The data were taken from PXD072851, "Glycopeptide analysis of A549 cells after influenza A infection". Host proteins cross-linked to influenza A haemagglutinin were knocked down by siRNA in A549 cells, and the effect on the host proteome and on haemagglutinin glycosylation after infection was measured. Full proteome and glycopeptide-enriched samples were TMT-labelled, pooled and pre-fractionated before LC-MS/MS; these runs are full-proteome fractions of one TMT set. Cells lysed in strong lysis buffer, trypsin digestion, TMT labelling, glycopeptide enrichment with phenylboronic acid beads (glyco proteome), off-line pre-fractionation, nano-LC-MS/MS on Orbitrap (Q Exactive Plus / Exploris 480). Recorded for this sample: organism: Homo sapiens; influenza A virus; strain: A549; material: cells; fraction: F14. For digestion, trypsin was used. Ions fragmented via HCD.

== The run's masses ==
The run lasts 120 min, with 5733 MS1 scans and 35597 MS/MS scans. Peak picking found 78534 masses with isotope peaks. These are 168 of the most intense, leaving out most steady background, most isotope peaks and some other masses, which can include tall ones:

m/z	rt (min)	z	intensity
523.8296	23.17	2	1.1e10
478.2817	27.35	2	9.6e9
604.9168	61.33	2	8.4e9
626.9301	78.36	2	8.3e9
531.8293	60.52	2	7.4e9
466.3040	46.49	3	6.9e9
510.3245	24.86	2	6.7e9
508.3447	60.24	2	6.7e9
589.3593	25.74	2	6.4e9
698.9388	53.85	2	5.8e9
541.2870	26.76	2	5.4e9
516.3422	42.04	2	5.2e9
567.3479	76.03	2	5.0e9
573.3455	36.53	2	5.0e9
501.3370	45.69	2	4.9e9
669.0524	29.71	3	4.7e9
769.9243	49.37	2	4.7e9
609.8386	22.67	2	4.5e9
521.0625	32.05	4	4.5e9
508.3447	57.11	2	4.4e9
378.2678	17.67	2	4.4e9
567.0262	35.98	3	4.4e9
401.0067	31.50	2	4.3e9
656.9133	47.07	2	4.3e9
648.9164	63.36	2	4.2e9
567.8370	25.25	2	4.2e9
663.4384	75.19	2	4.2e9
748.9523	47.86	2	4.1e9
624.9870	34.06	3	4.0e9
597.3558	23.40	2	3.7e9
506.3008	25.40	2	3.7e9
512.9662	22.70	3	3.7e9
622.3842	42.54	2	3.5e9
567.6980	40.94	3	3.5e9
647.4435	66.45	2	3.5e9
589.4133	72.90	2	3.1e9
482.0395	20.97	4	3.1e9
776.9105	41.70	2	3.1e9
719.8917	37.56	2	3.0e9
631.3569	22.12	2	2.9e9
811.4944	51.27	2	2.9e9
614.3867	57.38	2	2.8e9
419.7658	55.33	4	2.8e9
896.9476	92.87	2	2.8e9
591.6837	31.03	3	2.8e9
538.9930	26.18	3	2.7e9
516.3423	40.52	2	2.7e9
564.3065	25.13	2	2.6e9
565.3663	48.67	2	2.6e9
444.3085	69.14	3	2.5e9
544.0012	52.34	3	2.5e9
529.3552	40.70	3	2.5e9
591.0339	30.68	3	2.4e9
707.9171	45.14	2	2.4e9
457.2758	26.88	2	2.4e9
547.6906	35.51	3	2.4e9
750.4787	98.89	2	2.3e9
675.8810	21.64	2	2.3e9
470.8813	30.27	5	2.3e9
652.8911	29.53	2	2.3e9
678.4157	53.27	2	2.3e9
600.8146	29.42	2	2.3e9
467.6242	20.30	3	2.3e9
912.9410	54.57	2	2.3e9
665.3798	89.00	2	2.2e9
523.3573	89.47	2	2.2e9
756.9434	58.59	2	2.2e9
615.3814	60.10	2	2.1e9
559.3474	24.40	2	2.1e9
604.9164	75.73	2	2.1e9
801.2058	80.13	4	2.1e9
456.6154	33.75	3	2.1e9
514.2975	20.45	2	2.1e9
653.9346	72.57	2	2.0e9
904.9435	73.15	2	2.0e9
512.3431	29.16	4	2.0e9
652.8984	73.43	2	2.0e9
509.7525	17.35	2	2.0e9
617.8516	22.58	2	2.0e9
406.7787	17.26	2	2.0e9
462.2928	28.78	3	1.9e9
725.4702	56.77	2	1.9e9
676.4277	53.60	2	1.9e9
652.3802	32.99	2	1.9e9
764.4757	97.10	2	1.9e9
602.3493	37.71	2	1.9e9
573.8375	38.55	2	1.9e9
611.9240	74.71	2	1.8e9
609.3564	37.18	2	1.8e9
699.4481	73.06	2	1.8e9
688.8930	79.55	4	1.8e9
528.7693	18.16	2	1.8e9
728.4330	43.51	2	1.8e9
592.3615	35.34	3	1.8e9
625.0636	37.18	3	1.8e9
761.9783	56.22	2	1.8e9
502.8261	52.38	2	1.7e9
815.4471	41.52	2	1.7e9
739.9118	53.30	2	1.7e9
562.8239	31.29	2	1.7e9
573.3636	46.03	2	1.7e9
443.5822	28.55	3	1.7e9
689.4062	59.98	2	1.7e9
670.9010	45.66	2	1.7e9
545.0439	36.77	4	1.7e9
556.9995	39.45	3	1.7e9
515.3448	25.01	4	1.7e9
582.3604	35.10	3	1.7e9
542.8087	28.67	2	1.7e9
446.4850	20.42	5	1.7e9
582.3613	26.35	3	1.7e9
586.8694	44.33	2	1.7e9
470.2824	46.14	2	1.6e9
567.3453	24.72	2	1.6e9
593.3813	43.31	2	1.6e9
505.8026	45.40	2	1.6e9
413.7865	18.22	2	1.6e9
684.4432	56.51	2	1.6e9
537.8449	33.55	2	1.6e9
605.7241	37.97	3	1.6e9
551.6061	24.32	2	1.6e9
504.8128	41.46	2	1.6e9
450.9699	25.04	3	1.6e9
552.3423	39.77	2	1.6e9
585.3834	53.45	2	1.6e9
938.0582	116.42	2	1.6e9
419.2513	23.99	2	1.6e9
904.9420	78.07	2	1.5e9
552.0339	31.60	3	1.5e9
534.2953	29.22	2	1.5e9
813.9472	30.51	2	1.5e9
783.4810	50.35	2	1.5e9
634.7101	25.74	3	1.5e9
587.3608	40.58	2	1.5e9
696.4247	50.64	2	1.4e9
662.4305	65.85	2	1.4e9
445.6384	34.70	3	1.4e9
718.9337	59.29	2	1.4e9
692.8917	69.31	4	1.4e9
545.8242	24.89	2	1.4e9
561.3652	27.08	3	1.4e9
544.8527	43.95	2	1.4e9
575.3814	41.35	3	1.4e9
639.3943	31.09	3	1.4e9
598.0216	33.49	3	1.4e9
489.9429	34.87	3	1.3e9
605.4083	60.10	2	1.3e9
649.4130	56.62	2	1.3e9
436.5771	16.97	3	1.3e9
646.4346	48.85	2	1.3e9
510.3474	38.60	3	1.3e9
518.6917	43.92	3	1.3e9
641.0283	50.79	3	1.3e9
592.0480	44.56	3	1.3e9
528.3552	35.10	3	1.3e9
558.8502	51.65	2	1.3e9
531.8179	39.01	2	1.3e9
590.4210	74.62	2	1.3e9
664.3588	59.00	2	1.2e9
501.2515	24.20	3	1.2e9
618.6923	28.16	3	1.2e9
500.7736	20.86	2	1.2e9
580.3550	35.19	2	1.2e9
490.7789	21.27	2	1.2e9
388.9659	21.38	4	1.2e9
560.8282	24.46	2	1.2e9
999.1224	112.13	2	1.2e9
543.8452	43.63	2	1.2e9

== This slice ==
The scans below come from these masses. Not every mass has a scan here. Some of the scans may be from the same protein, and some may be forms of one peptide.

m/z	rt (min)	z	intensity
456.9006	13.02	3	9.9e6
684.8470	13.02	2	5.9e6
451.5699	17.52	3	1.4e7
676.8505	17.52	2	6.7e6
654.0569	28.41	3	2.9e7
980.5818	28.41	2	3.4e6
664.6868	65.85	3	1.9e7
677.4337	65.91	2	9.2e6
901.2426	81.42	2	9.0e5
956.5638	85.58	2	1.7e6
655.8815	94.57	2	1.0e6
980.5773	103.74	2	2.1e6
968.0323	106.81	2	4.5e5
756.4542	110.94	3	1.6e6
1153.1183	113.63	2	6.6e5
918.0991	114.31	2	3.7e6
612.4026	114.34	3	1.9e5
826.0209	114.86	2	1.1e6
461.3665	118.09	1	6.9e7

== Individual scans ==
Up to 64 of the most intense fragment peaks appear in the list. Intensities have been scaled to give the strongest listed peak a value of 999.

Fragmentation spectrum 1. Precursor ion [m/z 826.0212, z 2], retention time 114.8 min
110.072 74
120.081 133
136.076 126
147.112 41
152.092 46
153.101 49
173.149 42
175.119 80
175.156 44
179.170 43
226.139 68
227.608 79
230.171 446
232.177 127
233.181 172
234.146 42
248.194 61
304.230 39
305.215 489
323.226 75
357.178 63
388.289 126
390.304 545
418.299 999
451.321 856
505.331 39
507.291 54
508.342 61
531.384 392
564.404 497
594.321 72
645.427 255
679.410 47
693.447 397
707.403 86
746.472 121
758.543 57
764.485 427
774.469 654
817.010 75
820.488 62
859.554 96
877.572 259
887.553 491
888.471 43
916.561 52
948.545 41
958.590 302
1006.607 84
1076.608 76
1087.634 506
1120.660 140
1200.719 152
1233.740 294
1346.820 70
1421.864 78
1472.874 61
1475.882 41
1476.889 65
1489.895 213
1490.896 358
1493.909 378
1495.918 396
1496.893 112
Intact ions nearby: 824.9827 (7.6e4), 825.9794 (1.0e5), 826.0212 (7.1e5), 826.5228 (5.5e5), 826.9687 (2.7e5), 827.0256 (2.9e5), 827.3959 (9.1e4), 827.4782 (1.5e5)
Best match: [TMTpro]-ILNELAELK[TMTpro] [0.99]
Ion assignments: y1 (451.321), y2 (564.404), y3 (693.447), y4 (764.485), y5 (877.572), y6 (1006.607), y7 (1120.660), y8 (1233.740), b1 (418.299), b2 (531.384), b3 (645.427), b4 (774.469), b5 (887.553), b6 (958.590), b7 (1087.634), b8 (1200.719), y4-H2O (746.472), y5-H2O (859.554), a1 (390.304), p-H2O(2+) (817.010), int. LNE (357.178), whole tag (305.215)

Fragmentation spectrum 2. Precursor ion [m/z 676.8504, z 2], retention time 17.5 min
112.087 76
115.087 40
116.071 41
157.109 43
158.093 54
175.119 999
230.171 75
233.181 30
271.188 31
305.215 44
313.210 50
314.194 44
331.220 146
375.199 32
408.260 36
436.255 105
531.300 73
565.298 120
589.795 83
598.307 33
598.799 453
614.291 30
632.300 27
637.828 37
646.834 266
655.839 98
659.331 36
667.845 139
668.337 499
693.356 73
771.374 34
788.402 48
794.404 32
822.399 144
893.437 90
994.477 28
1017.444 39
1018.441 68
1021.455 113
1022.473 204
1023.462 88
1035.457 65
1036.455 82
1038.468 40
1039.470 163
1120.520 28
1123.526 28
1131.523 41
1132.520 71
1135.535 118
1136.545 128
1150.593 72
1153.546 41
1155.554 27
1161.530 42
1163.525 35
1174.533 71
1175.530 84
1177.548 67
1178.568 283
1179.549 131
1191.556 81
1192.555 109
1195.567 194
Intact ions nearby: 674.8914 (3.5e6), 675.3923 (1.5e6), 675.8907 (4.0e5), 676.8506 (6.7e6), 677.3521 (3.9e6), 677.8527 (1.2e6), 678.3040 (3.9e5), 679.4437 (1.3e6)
Best match: [TMTpro]-MEQEAERR [0.99]
Ion assignments: y1 (175.119), y2 (331.220), y4 (531.300), y6 (788.402), b1 (436.255), b2 (565.298), b3 (693.356), b4 (822.399), b5 (893.437), b6 (1022.473), b7(2+) (589.795), y1-H2O (157.109), y1-NH3 (158.093), y2-H2O (313.210), y2-NH3 (314.194), y6-NH3 (771.374), a1 (408.260), a4 (794.404), p-H2O(2+) (667.845), p-NH3(2+) (668.337), imm. R-NH3 (112.087), whole tag (305.215)

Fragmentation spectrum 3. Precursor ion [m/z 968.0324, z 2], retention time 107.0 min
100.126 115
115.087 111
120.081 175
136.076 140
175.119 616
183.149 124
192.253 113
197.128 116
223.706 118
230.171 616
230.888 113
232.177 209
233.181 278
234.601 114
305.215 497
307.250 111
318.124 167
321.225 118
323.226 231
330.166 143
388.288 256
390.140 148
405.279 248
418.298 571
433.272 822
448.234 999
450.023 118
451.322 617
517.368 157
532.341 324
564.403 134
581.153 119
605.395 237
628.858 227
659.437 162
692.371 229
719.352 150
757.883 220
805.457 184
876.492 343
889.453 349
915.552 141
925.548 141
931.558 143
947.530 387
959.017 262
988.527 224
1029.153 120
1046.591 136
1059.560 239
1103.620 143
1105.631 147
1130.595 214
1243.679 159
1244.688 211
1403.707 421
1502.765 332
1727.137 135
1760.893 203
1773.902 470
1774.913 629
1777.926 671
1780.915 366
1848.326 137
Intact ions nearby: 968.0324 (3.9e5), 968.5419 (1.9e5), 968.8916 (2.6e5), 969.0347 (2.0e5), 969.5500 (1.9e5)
Best match: [TMTpro]-QVC[Carbamidomethyl]LAAVGLVGDLC[Carbamidomethyl]R [0.99]
Ion assignments: y1 (175.119), y3 (448.234), y6 (719.352), y8 (889.453), y9 (988.527), y10 (1059.560), y11 (1130.595), y12 (1243.679), y13 (1403.707), y14 (1502.765), b1 (433.272), b2 (532.341), b3 (692.371), b4 (805.457), b5 (876.492), b6 (947.530), b7 (1046.591), b8 (1103.620), y2-NH3 (318.124), a1 (405.279), p-H2O(2+) (959.017), whole tag (305.215), y12 iso1 (1244.688)

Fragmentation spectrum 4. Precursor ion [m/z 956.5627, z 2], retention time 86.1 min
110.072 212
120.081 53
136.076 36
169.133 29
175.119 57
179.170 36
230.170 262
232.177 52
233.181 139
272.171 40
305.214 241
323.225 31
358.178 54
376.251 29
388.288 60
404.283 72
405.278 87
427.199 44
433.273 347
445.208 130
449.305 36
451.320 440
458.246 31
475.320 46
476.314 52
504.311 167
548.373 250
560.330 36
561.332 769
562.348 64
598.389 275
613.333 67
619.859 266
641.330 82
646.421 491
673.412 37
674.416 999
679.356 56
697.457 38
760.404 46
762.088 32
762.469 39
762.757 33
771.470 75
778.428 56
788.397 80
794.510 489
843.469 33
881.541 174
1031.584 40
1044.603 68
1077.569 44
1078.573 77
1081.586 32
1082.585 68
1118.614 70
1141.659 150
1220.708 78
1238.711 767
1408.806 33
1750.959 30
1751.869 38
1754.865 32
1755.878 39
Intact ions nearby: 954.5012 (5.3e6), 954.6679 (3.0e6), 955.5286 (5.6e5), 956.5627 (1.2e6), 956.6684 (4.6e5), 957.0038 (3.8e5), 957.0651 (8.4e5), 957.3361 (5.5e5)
Best match: [TMTpro]-QAGLPPYSPVFK[TMTpro] [0.99]
Ion assignments: y1 (451.320), y2 (598.389), y3 (697.457), y4 (794.510), y5 (881.541), y6 (1044.603), y7 (1141.659), y8 (1238.711), y8(2+) (619.859), y10 (1408.806), b1 (433.273), b2 (504.311), b3 (561.332), b4 (674.416), b5 (771.470), b7 (1031.584), b8 (1118.614), y8-H2O (1220.708), a1 (405.278), a2 (476.314), a4 (646.421), int. PPY (358.178), int. PPYS (445.208), int. PPYSPV (641.330), imm. F (120.081), imm. Y (136.076), whole tag (305.214)

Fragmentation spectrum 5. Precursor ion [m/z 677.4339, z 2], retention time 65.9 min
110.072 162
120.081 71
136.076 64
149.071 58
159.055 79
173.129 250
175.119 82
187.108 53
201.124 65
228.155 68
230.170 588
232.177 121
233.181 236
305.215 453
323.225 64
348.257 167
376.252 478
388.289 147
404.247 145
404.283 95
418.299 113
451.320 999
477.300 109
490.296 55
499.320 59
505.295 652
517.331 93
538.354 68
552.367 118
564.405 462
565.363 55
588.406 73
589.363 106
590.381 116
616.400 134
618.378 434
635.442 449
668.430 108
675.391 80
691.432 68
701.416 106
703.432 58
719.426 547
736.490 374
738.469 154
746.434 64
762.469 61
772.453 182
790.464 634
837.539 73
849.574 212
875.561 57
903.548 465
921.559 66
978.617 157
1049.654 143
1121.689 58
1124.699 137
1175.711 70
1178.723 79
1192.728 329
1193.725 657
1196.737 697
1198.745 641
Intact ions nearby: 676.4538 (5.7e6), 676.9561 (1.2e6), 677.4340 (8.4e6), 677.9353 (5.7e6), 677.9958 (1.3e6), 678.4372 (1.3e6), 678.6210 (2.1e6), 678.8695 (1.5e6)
Best match: [TMTpro]-AELTALK[TMTpro] [0.99]
Ion assignments: y1 (451.320), y2 (564.405), y3 (635.442), y4 (736.490), y5 (849.574), y6 (978.617), b1 (376.252), b2 (505.295), b3 (618.378), b4 (719.426), b5 (790.464), b6 (903.548), b4-H2O (701.416), b5-H2O (772.453), a1 (348.257), a2 (477.300), a3 (590.381), a4 (691.432), a5 (762.469), p-H2O(2+) (668.430), whole tag (305.215)

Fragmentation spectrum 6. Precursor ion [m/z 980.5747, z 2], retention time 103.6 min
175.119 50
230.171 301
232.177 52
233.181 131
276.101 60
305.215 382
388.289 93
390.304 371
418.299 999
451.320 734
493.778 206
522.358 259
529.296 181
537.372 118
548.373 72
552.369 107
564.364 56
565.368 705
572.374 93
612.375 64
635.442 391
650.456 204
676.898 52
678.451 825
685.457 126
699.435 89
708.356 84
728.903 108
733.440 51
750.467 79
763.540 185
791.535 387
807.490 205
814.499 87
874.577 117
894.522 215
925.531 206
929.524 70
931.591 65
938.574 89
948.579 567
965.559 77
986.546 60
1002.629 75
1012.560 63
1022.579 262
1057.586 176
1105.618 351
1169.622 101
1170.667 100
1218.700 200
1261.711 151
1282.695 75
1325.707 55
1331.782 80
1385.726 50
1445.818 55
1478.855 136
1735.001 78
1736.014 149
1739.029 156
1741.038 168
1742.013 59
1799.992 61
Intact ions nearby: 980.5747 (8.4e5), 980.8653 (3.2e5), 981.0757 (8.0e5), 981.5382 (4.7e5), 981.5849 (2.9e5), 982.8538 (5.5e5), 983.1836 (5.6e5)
Best match: [TMTpro]-IFIIM[Oxidation]GASGDLAK[TMTpro] [0.99]
Ion assignments: y1 (451.320), y2 (522.358), y3 (635.442), y4 (750.467), y5 (807.490), y6 (894.522), y7 (965.559), y8 (1022.579), y9 (1169.622), y10 (1282.695), b1 (418.299), b2 (565.368), b3 (678.451), b4 (791.535), b5 (938.574), b10 (1325.707), y4-NH3 (733.440), y9-CH4SO (1105.618), y10-CH4SO (1218.700), y11-CH4SO (1331.782), y12-CH4SO (1478.855), b5-CH4SO (874.577), b6-CH4SO (931.591), b7-CH4SO (1002.629), b10-CH4SO (1261.711), a1 (390.304), a2 (537.372), a3 (650.456), a4 (763.540), p-CH4SO(2+) (948.579), int. M[Oxidation]GA (276.101), whole tag (305.215)

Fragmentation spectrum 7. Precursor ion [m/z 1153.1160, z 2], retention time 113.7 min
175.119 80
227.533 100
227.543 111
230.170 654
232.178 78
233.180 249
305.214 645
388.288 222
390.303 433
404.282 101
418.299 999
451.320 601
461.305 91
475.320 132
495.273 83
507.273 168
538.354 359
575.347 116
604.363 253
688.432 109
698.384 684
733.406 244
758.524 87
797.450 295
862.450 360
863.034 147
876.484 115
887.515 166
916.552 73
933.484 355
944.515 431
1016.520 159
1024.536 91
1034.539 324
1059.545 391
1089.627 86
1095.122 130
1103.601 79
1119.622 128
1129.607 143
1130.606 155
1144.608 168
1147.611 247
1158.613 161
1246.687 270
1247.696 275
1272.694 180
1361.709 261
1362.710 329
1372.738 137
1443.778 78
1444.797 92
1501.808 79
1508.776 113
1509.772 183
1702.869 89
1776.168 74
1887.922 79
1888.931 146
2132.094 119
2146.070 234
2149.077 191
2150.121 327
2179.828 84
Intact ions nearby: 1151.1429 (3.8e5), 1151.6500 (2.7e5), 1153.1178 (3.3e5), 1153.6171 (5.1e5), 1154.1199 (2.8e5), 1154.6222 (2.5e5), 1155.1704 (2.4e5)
Best match: [TMTpro]-IGEEEATLVDFVC[Carbamidomethyl]SK[TMTpro] [0.99]
Ion assignments: y1 (451.320), y2 (538.354), y3 (698.384), y4 (797.450), y5 (944.515), y6 (1059.545), y7 (1158.613), y9 (1372.738), y10 (1443.778), y14 (1887.922), b1 (418.299), b2 (475.320), b3 (604.363), b4 (733.406), b5 (862.450), b6 (933.484), b7 (1034.539), b8 (1147.611), b9 (1246.687), b10 (1361.709), b11 (1508.776), b7-H2O (1016.520), b8-H2O (1129.607), a1 (390.303), a8 (1119.622), p-NH3(2+) (1144.608), whole tag (305.214), b8-H2O iso1 (1130.606), b9 iso1 (1247.696), b10 iso1 (1362.710), b11 iso1 (1509.772), y14 iso1 (1888.931)

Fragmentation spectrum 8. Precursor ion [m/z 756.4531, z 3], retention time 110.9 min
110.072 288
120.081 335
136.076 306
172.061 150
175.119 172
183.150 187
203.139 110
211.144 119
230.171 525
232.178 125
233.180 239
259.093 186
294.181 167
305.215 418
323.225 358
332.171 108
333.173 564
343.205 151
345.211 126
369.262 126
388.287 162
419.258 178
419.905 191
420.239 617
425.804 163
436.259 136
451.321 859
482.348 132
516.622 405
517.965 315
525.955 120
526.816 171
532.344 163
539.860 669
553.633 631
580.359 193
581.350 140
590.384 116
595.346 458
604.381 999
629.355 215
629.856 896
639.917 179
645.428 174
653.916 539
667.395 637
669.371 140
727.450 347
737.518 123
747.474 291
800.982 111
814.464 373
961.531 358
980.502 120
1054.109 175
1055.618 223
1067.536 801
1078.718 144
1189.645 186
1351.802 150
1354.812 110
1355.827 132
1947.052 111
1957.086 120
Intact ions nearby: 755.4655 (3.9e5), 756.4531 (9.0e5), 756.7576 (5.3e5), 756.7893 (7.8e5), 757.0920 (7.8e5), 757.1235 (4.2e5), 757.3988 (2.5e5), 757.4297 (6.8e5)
Best match: [TMTpro]-K[TMTpro]LLDEVFFSEK[TMTpro] [0.99]
Ion assignments: y1 (451.321), y2 (580.359), y3 (667.395), y4 (814.464), y5 (961.531), y7 (1189.645), b1 (737.518), b1(2+) (369.262), b2(2+) (425.804), b3(2+) (482.348), b4 (1078.718), b4(2+) (539.860), b5(2+) (604.381), b6(2+) (653.916), b7(2+) (727.450), b8(2+) (800.982), imm. F (120.081), whole tag (305.215)

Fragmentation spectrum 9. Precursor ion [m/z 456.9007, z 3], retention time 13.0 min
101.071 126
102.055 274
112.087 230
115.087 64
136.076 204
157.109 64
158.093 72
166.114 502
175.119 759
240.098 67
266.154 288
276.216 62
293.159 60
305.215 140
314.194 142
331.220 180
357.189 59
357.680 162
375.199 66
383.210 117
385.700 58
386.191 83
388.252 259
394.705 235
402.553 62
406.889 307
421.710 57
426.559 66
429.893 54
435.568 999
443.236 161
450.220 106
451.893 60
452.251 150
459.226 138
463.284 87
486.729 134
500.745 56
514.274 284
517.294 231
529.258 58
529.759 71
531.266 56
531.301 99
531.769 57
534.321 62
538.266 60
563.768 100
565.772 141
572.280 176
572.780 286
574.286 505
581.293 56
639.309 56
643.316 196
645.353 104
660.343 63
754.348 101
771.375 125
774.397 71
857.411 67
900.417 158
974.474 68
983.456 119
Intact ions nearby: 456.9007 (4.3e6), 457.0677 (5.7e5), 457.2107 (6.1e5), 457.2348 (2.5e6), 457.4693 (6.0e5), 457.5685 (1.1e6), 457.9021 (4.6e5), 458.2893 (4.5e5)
Relative to scan 2, the neutral mass is about 15.99 Da heavier. The peaks in common include that scan's y1, y2 and y4. Moved by the same mass: scan 2's b1 to 452.251, b2 to 581.293.
Best match: [TMTpro]-M[Oxidation]EQEAERR [0.99]
Ion assignments: y1 (175.119), y2 (331.220), y2(2+) (166.114), y4 (531.301), y4(2+) (266.154), y5 (660.343), y6(2+) (394.705), y7(2+) (459.226), b1 (452.251), b2 (581.293), y1-H2O (157.109), y1-NH3 (158.093), y2-NH3 (314.194), y3-NH3 (443.236), y4-NH3 (514.274), y5-NH3 (643.316), y6-NH3 (771.375), y6-H2O(2+) (385.700), y6-NH3(2+) (386.191), y7-NH3 (900.417), y7-H2O(2+) (450.220), b2-CH4SO (517.294), b3-CH4SO (645.353), b4-CH4SO (774.397), b6-CH4SO (974.474), p-CH4SO(3+) (435.568), int. AER (357.189), imm. Q (101.071), imm. E (102.055), imm. R-NH3 (112.087), whole tag (305.215)

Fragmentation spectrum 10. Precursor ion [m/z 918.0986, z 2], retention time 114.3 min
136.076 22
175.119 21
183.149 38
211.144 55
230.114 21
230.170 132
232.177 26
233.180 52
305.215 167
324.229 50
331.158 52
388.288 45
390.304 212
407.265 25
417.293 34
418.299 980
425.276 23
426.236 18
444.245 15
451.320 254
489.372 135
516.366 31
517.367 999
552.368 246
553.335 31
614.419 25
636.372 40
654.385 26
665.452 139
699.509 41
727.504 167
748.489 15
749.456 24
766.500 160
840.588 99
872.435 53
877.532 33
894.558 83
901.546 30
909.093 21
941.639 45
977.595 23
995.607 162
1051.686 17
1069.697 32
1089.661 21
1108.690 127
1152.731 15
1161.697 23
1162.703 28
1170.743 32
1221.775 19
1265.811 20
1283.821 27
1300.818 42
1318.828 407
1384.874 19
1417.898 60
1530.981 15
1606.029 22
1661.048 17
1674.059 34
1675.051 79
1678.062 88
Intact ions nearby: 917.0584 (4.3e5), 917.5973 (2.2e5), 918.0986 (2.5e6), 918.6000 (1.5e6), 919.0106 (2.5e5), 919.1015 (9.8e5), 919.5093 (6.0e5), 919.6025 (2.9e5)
Best match: [TMTpro]-LVPILTQTLTK[TMTpro] [0.99]
Ion assignments: y1 (451.320), y2 (552.368), y3 (665.452), y4 (766.500), y5 (894.558), y6 (995.607), y7 (1108.690), y8 (1221.775), y9 (1318.828), y10 (1417.898), b1 (418.299), b2 (517.367), b3 (614.419), b4 (727.504), b5 (840.588), b6 (941.639), b7 (1069.697), b8 (1170.743), b9 (1283.821), b10 (1384.874), y4-H2O (748.489), y5-NH3 (877.532), y6-H2O (977.595), y9-H2O (1300.818), b7-H2O (1051.686), b8-H2O (1152.731), b9-H2O (1265.811), a1 (390.304), a2 (489.372), a4 (699.509), p-H2O(2+) (909.093), int. PI-CO (183.149), int. PI (211.144), int. TQ (230.114), int. PIL (324.229), int. PILT (425.276), int. LTQT (444.245), int. PILTQ (553.335), int. PILTQT (654.385), whole tag (305.215)

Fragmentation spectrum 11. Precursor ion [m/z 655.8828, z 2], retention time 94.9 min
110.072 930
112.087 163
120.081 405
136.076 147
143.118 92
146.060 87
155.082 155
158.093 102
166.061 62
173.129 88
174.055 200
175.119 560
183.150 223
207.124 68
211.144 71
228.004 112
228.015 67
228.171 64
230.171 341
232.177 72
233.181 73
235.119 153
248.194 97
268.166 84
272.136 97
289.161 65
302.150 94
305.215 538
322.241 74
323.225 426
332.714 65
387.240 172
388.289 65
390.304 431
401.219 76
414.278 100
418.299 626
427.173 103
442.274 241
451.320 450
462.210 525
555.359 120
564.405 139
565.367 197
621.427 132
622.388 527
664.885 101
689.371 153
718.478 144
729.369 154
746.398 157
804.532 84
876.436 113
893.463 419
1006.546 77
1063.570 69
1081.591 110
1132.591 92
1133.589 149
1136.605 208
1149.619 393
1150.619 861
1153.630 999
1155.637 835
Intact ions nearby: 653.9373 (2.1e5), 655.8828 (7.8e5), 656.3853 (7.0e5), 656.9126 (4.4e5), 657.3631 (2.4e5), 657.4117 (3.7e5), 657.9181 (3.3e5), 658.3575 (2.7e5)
Best match: [TMTpro]-IFGPIW[Trp->Kynurenin]NR [0.90]
Ion assignments: y1 (175.119), y2 (289.161), y5 (689.371), y6 (746.398), y7 (893.463), b1 (418.299), b2 (565.367), b3 (622.388), y1-NH3 (158.093), y2-NH3 (272.136), y3-NH3 (462.210), y6-NH3 (729.369), y7-NH3 (876.436), a1 (390.304), int. GPI (268.166), int. FGP (302.150), int. PIW[Trp->Kynurenin] (401.219), imm. R-NH3 (112.087), imm. F (120.081), whole tag (305.215)

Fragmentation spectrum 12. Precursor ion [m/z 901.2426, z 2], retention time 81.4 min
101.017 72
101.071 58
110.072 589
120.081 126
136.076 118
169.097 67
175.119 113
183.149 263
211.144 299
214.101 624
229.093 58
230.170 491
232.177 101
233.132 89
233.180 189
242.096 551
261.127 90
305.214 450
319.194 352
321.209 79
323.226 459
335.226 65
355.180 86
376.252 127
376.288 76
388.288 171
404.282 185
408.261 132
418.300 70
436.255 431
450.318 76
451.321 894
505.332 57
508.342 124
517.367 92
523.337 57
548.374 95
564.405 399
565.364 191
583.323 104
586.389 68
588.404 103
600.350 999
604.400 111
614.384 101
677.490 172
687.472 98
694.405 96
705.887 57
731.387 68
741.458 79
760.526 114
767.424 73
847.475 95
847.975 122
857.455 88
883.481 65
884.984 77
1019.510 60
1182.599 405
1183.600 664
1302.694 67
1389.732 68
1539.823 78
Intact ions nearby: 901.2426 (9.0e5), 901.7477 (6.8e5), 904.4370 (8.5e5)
Best match: unknown

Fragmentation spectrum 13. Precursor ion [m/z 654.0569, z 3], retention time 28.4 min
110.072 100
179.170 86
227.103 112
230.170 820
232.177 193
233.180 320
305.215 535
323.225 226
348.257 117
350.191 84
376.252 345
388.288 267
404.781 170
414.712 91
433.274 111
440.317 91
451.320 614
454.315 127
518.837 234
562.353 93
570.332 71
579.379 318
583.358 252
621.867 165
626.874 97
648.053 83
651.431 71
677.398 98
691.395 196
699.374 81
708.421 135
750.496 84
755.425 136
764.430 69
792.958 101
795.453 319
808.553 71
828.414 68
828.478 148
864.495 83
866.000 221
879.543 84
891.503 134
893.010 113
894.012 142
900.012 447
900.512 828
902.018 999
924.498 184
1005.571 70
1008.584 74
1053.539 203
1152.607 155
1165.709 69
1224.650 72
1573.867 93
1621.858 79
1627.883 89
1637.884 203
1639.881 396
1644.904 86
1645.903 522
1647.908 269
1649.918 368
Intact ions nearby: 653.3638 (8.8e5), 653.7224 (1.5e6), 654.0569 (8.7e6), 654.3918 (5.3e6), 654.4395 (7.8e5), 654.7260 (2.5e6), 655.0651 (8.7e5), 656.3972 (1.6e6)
Best match: [TMTpro]-AK[TMTpro]VEESEQK[TMTpro] [0.99]
Ion assignments: y1 (451.320), y2 (579.379), y3 (708.421), y4 (795.453), y5 (924.498), y6 (1053.539), y7 (1152.607), y8(2+) (792.958), b1 (376.252), b2 (808.553), b2(2+) (404.781), b3(2+) (454.315), b4(2+) (518.837), b5 (1165.709), b5(2+) (583.358), b6(2+) (626.874), b7(2+) (691.395), b8(2+) (755.425), y2-NH3 (562.353), a1 (348.257), p-H2O(3+) (648.053), whole tag (305.215)

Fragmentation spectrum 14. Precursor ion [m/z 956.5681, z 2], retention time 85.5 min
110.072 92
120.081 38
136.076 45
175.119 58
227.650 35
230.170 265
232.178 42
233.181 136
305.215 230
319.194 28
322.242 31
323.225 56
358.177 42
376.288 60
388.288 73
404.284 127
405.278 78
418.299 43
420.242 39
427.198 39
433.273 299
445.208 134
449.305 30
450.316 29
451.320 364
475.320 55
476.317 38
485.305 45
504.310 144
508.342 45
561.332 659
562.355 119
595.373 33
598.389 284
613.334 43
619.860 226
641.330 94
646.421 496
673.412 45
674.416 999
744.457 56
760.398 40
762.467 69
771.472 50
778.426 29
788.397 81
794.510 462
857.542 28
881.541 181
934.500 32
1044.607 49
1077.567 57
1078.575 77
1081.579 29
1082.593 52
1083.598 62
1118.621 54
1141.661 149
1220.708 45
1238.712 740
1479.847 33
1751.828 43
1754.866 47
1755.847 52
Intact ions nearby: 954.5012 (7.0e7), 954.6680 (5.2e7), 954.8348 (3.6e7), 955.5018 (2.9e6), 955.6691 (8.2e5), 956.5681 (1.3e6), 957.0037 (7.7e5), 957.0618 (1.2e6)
Same precursor as scan 4. The peaks in common include scan 4's y1, y2, y4, y5, y6, y7, y8 and y8(2+).
Best match: [TMTpro]-QAGLPPYSPVFK[TMTpro] [0.99]
Ion assignments: y1 (451.320), y2 (598.389), y4 (794.510), y5 (881.541), y6 (1044.607), y7 (1141.661), y8 (1238.712), y8(2+) (619.860), y11 (1479.847), b1 (433.273), b2 (504.310), b3 (561.332), b4 (674.416), b5 (771.472), b8 (1118.621), y8-H2O (1220.708), a1 (405.278), a2 (476.317), a4 (646.421), int. PPY (358.177), int. PPYS (445.208), int. PPYSPV (641.330), imm. F (120.081), imm. Y (136.076), whole tag (305.215)

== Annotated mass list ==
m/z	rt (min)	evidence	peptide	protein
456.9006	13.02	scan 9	[TMTpro]-M[Oxidation]EQEAERR	RBM25
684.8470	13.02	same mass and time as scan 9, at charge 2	[TMTpro]-M[Oxidation]EQEAERR	RBM25
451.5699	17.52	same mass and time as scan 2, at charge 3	[TMTpro]-MEQEAERR	RBM25
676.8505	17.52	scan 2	[TMTpro]-MEQEAERR	RBM25
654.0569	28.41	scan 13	[TMTpro]-AK[TMTpro]VEESEQK[TMTpro]	DIAPH2
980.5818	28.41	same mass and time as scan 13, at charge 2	[TMTpro]-AK[TMTpro]VEESEQK[TMTpro]	DIAPH2
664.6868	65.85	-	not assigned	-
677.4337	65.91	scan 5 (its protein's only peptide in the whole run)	[TMTpro]-AELTALK[TMTpro]	C3orf33 (rests on one peptide)
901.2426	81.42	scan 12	not assigned	-
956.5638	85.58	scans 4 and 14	[TMTpro]-QAGLPPYSPVFK[TMTpro]	MTCH1
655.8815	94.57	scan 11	[TMTpro]-IFGPIW[Trp->Kynurenin]NR	G6PD
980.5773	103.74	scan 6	[TMTpro]-IFIIM[Oxidation]GASGDLAK[TMTpro]	G6PD
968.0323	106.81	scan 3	[TMTpro]-QVC[Carbamidomethyl]LAAVGLVGDLC[Carbamidomethyl]R	KPNB1
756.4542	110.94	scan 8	[TMTpro]-K[TMTpro]LLDEVFFSEK[TMTpro]	PSMA4
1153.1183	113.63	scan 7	[TMTpro]-IGEEEATLVDFVC[Carbamidomethyl]SK[TMTpro]	RBM25
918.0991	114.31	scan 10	[TMTpro]-LVPILTQTLTK[TMTpro]	KPNB1
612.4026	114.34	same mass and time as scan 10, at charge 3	[TMTpro]-LVPILTQTLTK[TMTpro]	KPNB1
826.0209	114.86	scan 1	[TMTpro]-ILNELAELK[TMTpro]	DIAPH2
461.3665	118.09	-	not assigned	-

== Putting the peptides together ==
- Scans 1 and 13: 2 peptides of Protein diaphanous homolog 2 (DIAPH2, O60879). These scans cover residues 488-496 and 760-768 of its 1101 residues.
- Scans 2, 7 and 9: 2 peptides of RNA-binding protein 25 (RBM25, P49756). These scans cover residues 565-572 and 783-797 of its 843 residues.
- Scans 3 and 10: 2 peptides of Importin subunit beta-1 (KPNB1, Q14974). These scans cover residues 322-332 and 665-679 of its 876 residues.
- Scans 6 and 11: 2 peptides of Glucose-6-phosphate 1-dehydrogenase (G6PD, P11413). These scans cover residues 33-45 and 220-227 of its 515 residues.